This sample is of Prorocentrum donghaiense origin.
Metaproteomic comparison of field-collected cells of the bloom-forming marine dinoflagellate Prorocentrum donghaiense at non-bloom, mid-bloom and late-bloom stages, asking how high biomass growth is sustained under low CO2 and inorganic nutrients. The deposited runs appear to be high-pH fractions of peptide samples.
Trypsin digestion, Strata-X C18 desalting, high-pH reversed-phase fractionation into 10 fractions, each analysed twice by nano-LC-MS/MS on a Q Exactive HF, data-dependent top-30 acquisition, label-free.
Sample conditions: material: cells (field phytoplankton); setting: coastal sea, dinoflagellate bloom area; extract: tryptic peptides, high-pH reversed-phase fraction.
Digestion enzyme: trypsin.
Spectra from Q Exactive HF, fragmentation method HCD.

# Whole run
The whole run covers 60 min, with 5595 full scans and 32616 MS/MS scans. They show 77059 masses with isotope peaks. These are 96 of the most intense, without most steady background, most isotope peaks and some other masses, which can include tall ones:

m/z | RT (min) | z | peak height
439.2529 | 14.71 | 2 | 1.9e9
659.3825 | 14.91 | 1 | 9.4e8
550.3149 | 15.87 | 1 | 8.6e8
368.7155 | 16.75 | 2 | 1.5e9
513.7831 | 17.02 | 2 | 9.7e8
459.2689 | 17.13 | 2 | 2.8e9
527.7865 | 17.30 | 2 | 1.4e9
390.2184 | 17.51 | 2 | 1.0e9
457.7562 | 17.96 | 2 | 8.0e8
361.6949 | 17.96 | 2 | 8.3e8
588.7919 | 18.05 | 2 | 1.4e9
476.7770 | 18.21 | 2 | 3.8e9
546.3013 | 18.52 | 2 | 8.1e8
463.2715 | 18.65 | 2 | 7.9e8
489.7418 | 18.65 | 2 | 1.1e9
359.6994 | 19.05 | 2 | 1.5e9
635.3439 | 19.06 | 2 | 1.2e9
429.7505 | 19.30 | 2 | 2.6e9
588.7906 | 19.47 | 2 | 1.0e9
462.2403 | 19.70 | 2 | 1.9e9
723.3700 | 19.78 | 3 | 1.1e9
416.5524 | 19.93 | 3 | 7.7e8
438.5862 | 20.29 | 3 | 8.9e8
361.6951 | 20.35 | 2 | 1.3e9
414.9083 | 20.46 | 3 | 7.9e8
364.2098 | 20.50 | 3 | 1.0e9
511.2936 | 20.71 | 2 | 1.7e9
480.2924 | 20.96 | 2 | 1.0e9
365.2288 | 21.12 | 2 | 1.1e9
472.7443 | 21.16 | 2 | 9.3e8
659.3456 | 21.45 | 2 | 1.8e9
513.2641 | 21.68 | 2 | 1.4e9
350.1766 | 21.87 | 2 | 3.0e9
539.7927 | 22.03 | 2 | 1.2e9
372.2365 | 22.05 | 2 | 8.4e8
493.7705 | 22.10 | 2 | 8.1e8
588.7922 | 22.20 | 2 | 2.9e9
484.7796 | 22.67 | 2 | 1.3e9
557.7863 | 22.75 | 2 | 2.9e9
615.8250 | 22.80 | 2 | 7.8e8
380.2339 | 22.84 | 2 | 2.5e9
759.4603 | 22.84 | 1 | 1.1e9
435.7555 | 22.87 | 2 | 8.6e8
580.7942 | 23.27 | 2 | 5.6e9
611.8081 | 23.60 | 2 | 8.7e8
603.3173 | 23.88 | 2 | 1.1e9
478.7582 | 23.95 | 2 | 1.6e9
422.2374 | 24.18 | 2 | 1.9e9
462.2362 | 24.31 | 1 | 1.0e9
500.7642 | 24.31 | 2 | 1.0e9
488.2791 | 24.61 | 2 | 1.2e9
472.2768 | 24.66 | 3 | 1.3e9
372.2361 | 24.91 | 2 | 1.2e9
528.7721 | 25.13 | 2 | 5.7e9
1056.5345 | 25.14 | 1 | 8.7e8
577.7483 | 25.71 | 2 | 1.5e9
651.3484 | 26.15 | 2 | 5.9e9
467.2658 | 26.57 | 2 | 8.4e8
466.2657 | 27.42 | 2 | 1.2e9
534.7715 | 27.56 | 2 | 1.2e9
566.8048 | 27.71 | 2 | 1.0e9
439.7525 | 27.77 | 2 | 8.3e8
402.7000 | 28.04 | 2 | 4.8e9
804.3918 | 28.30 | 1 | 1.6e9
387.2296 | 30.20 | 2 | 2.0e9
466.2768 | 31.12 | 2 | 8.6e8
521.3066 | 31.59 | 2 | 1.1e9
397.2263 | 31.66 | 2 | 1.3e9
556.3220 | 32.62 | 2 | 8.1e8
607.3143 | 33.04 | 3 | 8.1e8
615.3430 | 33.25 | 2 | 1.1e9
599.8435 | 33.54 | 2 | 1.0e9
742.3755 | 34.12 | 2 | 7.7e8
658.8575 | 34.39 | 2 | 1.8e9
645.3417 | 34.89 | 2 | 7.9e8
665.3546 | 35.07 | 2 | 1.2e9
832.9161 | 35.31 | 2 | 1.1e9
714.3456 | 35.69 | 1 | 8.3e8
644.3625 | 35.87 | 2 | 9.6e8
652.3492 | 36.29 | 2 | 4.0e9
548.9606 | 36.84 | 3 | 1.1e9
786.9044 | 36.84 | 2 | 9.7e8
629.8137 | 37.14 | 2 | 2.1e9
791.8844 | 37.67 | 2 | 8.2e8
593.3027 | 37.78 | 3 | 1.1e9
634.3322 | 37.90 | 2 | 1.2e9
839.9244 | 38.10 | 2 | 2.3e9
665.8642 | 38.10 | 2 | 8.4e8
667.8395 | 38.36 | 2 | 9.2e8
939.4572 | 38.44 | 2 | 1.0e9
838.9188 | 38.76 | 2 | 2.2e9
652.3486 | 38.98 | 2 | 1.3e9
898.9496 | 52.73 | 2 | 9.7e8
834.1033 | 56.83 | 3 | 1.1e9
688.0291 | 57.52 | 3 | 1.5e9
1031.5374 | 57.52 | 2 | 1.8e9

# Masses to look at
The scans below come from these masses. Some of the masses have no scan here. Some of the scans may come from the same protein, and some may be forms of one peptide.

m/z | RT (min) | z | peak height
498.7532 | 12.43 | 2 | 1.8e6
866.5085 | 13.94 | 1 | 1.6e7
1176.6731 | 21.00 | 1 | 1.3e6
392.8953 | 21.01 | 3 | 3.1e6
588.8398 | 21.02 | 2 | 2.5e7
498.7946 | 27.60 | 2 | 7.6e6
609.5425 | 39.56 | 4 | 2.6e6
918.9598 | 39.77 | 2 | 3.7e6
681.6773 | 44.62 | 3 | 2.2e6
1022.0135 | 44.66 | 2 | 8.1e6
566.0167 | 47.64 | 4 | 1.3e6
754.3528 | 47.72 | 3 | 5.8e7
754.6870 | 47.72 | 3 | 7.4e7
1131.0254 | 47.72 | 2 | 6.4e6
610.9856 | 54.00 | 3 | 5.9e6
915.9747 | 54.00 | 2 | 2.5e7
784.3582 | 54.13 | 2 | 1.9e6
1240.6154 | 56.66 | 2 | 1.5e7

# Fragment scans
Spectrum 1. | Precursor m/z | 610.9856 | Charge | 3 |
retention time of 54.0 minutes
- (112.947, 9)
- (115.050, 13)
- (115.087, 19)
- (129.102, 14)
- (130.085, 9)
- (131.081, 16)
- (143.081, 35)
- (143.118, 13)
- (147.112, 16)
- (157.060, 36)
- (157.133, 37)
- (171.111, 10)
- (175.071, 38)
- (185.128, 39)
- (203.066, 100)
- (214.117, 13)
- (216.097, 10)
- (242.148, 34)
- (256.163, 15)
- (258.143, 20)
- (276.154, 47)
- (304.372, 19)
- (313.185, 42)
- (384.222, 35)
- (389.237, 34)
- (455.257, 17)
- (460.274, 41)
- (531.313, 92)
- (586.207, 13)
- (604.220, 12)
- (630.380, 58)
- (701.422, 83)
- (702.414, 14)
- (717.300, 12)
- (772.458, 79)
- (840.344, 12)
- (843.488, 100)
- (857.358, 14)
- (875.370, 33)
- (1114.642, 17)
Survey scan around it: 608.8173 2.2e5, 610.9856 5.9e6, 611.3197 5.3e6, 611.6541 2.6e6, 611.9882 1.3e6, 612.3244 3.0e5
Hits:
* SDADTNISAIAAAVAAIEK, probability 99%
Source protein: Uncharacterized protein (PCOR1329_LOCUS46423, A0ABN9U9C6, Prorocentrum cordatum)
Fragment annotation:
147.11 → y1
276.15 → y2
389.24 → y3
460.27 → y4
531.31 → y5
630.38 → y6
701.42 → y7
772.46 → y8
843.49 → y9
1114.64 → y12
203.07 → b2
604.22 → b6
717.30 → b7
875.37 → b9
129.10 → y1-18
130.09 → y1-17
258.14 → y2-18
586.21 → b6-18
857.36 → b9-18
175.07 → a2
115.09 → AA-28 internal
143.08 → AA internal
143.12 → AV-28 internal
157.13 → AI-28 internal
171.11 → AV internal
185.13 → AI internal
214.12 → AAA internal
216.10 → TN internal
242.15 → AAV internal
256.16 → AIA internal
313.19 → AAAV internal

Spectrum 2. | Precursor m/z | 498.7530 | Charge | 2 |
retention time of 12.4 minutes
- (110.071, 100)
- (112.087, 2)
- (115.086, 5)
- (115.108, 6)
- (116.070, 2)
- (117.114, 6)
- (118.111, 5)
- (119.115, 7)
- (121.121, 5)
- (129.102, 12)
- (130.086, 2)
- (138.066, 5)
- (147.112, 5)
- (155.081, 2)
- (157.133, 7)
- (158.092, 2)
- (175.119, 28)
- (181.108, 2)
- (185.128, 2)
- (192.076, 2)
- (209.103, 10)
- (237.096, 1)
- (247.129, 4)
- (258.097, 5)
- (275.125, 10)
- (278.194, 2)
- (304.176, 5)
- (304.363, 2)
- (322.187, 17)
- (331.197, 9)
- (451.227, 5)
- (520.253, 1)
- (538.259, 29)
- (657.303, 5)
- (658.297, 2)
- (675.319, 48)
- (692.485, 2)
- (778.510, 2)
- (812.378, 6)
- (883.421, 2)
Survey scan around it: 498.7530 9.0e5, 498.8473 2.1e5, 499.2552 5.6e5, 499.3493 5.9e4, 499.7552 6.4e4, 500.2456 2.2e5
Hits:
* LAHHSFER, probability 99%
Source protein: Phospholipase B-like (PCOR1329_LOCUS3117, A0ABN9PK79, Prorocentrum cordatum)
Fragment annotation:
175.12 → y1
451.23 → y3
538.26 → y4
675.32 → y5
812.38 → y6
883.42 → y7
185.13 → b2
322.19 → b3
158.09 → y1-17
520.25 → y4-18
657.30 → y5-18
658.30 → y5-17
304.18 → b3-18
157.13 → a2
181.11 → AH-28 internal
209.10 → AH internal
247.13 → HH-28 internal
275.13 → HH internal
110.07 → H immonium
112.09 → R-17 immonium

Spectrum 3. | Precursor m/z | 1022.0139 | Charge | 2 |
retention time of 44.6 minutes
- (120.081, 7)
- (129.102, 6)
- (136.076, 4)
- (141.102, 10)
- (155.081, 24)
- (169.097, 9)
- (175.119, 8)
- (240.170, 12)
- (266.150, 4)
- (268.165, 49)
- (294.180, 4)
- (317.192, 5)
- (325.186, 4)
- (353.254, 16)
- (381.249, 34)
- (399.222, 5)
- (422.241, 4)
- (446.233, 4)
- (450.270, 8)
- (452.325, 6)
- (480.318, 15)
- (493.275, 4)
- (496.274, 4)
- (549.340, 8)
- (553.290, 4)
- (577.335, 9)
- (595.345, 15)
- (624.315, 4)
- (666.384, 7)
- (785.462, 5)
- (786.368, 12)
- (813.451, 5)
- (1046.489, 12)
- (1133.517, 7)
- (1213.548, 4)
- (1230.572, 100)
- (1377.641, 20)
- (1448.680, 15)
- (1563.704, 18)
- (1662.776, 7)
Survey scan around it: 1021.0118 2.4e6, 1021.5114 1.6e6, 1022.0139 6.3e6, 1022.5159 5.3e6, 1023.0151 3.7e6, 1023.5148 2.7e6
Hits:
* PGILVDAFPSPYPNEEAAR, probability 99%
Source protein: EF-hand domain-containing protein (PCOR1329_LOCUS49542, A0ABN9ULA0, Prorocentrum cordatum)
Fragment annotation:
175.12 → y1
317.19 → y3
446.23 → y4
786.37 → y7
1046.49 → y9
1133.52 → y10
1230.57 → y11
1377.64 → y12
1448.68 → y13
1563.70 → y14
1662.78 → y15
155.08 → b2
268.17 → b3
381.25 → b4
480.32 → b5
595.35 → b6
666.38 → b7
813.45 → b8
1213.55 → y11-17
577.34 → b6-18
240.17 → a3
353.25 → a4
452.33 → a5
399.22 → LVDA internal
120.08 → F immonium
136.08 → Y immonium

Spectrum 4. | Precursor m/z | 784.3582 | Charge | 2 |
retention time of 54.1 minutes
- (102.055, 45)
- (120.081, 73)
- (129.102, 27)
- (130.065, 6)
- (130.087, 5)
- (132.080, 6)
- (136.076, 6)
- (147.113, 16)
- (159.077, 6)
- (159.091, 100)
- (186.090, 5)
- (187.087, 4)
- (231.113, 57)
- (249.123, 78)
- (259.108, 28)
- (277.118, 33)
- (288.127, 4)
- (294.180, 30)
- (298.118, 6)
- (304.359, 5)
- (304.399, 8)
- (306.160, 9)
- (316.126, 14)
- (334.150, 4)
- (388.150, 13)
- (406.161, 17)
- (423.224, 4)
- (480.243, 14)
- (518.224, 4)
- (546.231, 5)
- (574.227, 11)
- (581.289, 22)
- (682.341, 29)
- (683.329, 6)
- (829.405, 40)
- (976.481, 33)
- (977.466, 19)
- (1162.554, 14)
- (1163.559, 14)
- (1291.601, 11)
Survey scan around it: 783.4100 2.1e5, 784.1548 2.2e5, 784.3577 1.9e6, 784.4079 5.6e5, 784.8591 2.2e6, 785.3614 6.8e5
Hits:
* EFEWFFTTGEFK, probability 99%
Source protein: Uncharacterized protein (PCOR1329_LOCUS72096, A0ABN9X308, Prorocentrum cordatum)
Fragment annotation:
147.11 → y1
294.18 → y2
423.22 → y3
480.24 → y4
581.29 → y5
682.34 → y6
829.41 → y7
976.48 → y8
1162.55 → y9
1291.60 → y10
277.12 → b2
406.16 → b3
129.10 → y1-18
130.09 → y1-17
259.11 → b2-18
388.15 → b3-18
574.23 → b4-18
102.06 → a1
249.12 → a2
159.08 → TG internal
298.12 → EW-18 internal
316.13 → EW internal
120.08 → F immonium
159.09 → W immonium
1163.56 → y9 M+1

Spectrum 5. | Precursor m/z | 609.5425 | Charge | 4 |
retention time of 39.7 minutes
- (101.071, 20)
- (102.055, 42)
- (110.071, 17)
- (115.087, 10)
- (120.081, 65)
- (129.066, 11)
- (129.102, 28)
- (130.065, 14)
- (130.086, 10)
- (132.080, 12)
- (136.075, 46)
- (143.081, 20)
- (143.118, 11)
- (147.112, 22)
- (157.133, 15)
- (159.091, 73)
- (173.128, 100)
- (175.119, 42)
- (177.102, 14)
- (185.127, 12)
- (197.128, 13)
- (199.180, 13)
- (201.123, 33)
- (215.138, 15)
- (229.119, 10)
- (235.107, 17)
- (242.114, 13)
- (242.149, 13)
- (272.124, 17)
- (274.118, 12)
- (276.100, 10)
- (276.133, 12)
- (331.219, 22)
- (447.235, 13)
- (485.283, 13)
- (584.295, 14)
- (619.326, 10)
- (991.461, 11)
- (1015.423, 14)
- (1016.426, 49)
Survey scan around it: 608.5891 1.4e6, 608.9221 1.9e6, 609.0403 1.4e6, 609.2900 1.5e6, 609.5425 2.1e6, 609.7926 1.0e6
Hits: no peptide assigned

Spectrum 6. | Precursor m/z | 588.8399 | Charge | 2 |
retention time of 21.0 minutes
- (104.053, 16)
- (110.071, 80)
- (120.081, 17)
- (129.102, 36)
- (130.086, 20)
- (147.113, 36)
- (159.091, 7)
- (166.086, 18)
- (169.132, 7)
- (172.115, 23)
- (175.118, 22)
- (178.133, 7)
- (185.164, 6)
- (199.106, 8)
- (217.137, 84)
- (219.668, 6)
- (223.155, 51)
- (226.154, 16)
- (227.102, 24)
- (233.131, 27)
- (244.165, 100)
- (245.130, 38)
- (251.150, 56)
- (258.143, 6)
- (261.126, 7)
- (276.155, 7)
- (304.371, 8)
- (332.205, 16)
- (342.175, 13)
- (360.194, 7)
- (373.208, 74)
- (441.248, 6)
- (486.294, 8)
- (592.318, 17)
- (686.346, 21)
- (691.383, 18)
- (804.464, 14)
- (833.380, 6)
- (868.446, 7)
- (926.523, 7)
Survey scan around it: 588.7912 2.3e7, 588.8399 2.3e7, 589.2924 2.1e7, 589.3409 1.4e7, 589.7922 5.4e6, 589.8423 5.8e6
Hits:
* HLVNQVLPEK, probability 99%
Source protein: EF-hand domain-containing protein (PCOR1329_LOCUS49542, A0ABN9ULA0, Prorocentrum cordatum)
Fragment annotation:
147.11 → y1
276.16 → y2
373.21 → y3
486.29 → y4
926.52 → y8
251.15 → b2
592.32 → b5
691.38 → b6
804.46 → b7
129.10 → y1-18
130.09 → y1-17
258.14 → y2-18
332.21 → b3-18
223.16 → a2
199.11 → PE-28 internal
227.10 → PE internal
342.18 → VNQ internal
441.25 → VNQV internal
110.07 → H immonium

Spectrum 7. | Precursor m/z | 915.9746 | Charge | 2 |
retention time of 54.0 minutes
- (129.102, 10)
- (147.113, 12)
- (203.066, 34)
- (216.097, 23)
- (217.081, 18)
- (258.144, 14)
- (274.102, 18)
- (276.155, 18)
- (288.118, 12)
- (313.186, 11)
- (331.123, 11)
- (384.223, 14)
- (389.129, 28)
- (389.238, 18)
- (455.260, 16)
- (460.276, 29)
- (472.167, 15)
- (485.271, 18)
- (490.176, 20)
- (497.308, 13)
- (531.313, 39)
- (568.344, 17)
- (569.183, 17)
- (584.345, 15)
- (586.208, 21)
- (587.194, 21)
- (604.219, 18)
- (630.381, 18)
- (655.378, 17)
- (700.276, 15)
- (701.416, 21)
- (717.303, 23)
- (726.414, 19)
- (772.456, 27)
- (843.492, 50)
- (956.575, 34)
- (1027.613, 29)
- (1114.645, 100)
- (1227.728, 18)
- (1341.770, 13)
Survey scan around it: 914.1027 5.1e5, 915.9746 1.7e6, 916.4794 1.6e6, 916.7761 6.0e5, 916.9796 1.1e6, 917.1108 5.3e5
Same neutral mass as scan 1, in a different charge state and at about the same time. The peaks in common include scan 1's y3, y4, y5, y6, y7, y8, y9 and y12.
Hits:
* SDADTNISAIAAAVAAIEK, probability 99%
Source protein: Uncharacterized protein (PCOR1329_LOCUS46423, A0ABN9U9C6, Prorocentrum cordatum)
Fragment annotation:
147.11 → y1
276.16 → y2
389.24 → y3
460.28 → y4
531.31 → y5
630.38 → y6
701.42 → y7
772.46 → y8
843.49 → y9
956.58 → y10
1027.61 → y11
1114.65 → y12
1227.73 → y13
1341.77 → y14
203.07 → b2
274.10 → b3
389.13 → b4
490.18 → b5
604.22 → b6
717.30 → b7
129.10 → y1-18
258.14 → y2-18
472.17 → b5-18
586.21 → b6-18
587.19 → b6-17
700.28 → b7-17
216.10 → TN internal
217.08 → DT internal
288.12 → ADT internal
313.19 → AAAV internal
331.12 → DTN internal

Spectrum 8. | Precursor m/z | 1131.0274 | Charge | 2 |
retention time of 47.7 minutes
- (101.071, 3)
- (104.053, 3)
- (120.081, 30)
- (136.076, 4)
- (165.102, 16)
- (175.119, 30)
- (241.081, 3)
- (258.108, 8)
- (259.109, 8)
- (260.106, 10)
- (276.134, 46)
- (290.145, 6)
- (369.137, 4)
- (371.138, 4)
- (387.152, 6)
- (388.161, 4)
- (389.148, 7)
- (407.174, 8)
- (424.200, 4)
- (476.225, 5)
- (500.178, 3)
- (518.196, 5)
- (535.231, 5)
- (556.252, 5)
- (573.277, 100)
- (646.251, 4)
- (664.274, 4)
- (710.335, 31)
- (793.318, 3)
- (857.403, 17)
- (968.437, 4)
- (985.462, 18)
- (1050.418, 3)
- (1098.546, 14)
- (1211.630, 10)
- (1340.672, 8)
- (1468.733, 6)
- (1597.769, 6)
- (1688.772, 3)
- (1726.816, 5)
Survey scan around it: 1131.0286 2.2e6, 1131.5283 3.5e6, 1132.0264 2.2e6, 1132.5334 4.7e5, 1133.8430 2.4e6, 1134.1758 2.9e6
Hits:
* FQMQEEQELLQFHPWDR, probability 99%
Source protein: Ubiquinol-cytochrome c reductase complex 14 kDa protein (PCOR1329_LOCUS30699, A0ABN9SM30, Prorocentrum cordatum)
Fragment annotation:
175.12 → y1
290.15 → y2
476.23 → y3
573.28 → y4
710.34 → y5
857.40 → y6
985.46 → y7
1098.55 → y8
1211.63 → y9
1340.67 → y10
1468.73 → y11
1597.77 → y12
1726.82 → y13
276.13 → b2
407.17 → b3
535.23 → b4
664.27 → b5
793.32 → b6
1050.42 → b8
1688.77 → b13
556.25 → y4-17
968.44 → y7-17
259.11 → b2-17
258.11 → QE internal
260.11 → QM internal
369.14 → QEE-18 internal
371.14 → MQE-18 internal
387.15 → QEE internal
388.16 → QMQ internal
389.15 → MQE internal
101.07 → Q immonium
104.05 → M immonium
120.08 → F immonium

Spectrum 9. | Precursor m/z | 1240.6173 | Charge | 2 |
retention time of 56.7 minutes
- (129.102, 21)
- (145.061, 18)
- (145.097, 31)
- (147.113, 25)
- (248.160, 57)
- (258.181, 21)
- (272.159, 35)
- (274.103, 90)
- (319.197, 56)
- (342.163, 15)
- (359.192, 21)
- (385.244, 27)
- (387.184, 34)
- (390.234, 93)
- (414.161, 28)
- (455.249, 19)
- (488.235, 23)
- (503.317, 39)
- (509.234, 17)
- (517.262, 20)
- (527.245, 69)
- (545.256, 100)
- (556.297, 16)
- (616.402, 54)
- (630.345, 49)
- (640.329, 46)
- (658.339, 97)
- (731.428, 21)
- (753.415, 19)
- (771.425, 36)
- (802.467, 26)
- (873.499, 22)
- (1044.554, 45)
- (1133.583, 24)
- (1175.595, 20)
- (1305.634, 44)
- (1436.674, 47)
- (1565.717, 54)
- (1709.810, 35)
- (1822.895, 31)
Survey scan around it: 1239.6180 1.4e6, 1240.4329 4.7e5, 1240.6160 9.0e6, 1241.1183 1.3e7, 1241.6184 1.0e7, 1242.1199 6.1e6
Hits: no confident match

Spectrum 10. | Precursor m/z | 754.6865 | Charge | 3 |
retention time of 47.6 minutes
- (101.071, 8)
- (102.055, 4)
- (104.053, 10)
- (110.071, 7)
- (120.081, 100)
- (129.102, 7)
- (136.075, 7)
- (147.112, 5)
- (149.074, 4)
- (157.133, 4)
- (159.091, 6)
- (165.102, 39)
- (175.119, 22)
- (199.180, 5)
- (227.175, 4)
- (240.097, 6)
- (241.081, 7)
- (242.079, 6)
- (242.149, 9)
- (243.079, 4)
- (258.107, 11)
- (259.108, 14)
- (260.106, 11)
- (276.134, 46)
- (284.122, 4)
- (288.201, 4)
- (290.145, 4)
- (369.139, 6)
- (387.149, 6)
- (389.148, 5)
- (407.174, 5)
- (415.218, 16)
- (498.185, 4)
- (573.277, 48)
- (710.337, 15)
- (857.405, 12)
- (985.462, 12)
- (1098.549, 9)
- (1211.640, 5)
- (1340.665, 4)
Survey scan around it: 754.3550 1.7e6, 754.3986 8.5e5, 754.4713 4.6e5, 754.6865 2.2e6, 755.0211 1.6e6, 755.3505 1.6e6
Hits:
* FQMQEEQELLQFHPWDR as its M+1 isotope, probability 98%
Source protein: Ubiquinol-cytochrome c reductase complex 14 kDa protein (PCOR1329_LOCUS30699, A0ABN9SM30, Prorocentrum cordatum)
Fragment annotation:
175.12 → y1
290.15 → y2
573.28 → y4
710.34 → y5
857.41 → y6
985.46 → y7
1098.55 → y8
1211.64 → y9
1340.67 → y10
276.13 → b2
407.17 → b3
259.11 → b2-17
199.18 → LL-28 internal
227.18 → LL internal
240.10 → QE-18 internal
242.15 → LQ internal
258.11 → QE internal
260.11 → QM internal
369.14 → QEE-18 internal
387.15 → QEE internal
389.15 → MQE internal
101.07 → Q immonium
102.06 → E immonium
104.05 → M immonium
110.07 → H immonium
120.08 → F immonium
159.09 → W immonium

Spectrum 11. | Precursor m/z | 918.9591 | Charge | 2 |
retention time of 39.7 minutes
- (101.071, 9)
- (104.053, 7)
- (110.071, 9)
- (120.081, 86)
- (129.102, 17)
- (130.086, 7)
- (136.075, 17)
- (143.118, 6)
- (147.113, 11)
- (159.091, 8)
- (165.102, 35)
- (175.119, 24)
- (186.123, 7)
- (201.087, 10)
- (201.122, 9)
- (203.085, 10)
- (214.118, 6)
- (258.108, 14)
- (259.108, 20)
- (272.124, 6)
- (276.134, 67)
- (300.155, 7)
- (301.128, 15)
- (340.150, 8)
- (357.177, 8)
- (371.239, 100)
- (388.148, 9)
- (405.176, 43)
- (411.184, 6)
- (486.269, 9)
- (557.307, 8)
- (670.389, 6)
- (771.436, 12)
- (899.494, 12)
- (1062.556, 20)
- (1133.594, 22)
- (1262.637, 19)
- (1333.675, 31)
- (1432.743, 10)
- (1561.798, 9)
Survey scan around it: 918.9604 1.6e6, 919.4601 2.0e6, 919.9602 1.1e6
Hits:
* FQEVAEAYQTLADPVR, probability 99%
Source protein: Calmodulin (PCOR1329_LOCUS11004, A0ABN9QDV8, Prorocentrum cordatum)
Fragment annotation:
175.12 → y1
371.24 → y3
486.27 → y4
557.31 → y5
670.39 → y6
771.44 → y7
899.49 → y8
1062.56 → y9
1133.59 → y10
1262.64 → y11
1333.68 → y12
1432.74 → y13
1561.80 → y14
276.13 → b2
405.18 → b3
259.11 → b2-17
388.15 → b3-17
201.09 → AE internal
258.11 → QE internal
272.12 → AEA internal
300.16 → EVA internal
357.18 → QEV internal
101.07 → Q immonium
120.08 → F immonium
136.08 → Y immonium

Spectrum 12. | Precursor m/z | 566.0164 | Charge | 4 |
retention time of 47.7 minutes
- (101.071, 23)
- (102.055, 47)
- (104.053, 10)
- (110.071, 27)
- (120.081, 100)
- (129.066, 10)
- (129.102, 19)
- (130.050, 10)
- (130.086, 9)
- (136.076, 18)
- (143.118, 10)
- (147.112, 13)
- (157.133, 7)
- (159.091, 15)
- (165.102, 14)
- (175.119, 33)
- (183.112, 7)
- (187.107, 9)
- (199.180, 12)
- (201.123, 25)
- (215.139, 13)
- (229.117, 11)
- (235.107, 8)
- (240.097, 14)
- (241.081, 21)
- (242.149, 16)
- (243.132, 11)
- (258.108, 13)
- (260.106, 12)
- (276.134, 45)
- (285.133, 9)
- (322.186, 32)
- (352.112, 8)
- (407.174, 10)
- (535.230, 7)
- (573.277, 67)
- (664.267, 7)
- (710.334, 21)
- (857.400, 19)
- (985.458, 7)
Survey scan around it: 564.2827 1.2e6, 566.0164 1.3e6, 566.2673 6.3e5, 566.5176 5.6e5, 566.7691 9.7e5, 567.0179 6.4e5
The same neutral mass as scan 8, at another charge and at about the same time. The peaks in common include scan 8's b3, b4, b5, y1, y4, y5, y6 and y7.
Hits:
* FQMQEEQELLQFHPWDR, probability 99%
Source protein: Ubiquinol-cytochrome c reductase complex 14 kDa protein (PCOR1329_LOCUS30699, A0ABN9SM30, Prorocentrum cordatum)
Fragment annotation:
175.12 → y1
573.28 → y4
710.33 → y5
857.40 → y6
985.46 → y7
276.13 → b2
407.17 → b3
535.23 → b4
664.27 → b5
215.14 → EL-28 internal
240.10 → QE-18 internal
242.15 → LQ internal
243.13 → EL internal
258.11 → QE internal
260.11 → QM internal
285.13 → FH internal
101.07 → Q immonium
102.06 → E immonium
104.05 → M immonium
110.07 → H immonium
120.08 → F immonium
159.09 → W immonium

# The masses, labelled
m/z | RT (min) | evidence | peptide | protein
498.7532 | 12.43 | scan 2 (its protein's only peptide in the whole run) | LAHHSFER | Phospholipase B-like (A0ABN9PK79) (rests on one peptide)
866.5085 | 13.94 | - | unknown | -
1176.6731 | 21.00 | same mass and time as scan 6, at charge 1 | HLVNQVLPEK | EF-hand domain-containing protein (A0ABN9ULA0)
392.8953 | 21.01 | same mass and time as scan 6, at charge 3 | HLVNQVLPEK | EF-hand domain-containing protein (A0ABN9ULA0)
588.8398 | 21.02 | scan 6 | HLVNQVLPEK | EF-hand domain-containing protein (A0ABN9ULA0)
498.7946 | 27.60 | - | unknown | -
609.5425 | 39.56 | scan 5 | unknown | -
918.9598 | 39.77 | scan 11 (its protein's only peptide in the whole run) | FQEVAEAYQTLADPVR | Calmodulin (A0ABN9QDV8) (rests on one peptide)
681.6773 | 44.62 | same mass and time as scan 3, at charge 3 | PGILVDAFPSPYPNEEAAR | EF-hand domain-containing protein (A0ABN9ULA0)
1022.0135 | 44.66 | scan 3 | PGILVDAFPSPYPNEEAAR | EF-hand domain-containing protein (A0ABN9ULA0)
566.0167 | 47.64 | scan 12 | FQMQEEQELLQFHPWDR | Ubiquinol-cytochrome c reductase complex 14 kDa protein (A0ABN9SM30)
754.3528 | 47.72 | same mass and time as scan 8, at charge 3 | FQMQEEQELLQFHPWDR | Ubiquinol-cytochrome c reductase complex 14 kDa protein (A0ABN9SM30)
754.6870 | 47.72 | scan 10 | FQMQEEQELLQFHPWDR as its M+1 isotope | Ubiquinol-cytochrome c reductase complex 14 kDa protein (A0ABN9SM30)
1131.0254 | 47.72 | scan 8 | FQMQEEQELLQFHPWDR | Ubiquinol-cytochrome c reductase complex 14 kDa protein (A0ABN9SM30)
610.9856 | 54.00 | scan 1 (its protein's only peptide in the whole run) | SDADTNISAIAAAVAAIEK | Uncharacterized protein (A0ABN9U9C6) (rests on one peptide)
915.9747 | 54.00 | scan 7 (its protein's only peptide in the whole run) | SDADTNISAIAAAVAAIEK | Uncharacterized protein (A0ABN9U9C6) (rests on one peptide)
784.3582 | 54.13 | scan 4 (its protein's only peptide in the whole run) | EFEWFFTTGEFK | Uncharacterized protein (A0ABN9X308) (rests on one peptide)
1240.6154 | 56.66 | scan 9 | unknown | -

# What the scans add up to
- Scans 3 and 6: 2 peptides of EF-hand domain-containing protein (PCOR1329_LOCUS49542, A0ABN9ULA0, Prorocentrum cordatum). These scans cover residues 74-83 and 108-126 of its 527 residues.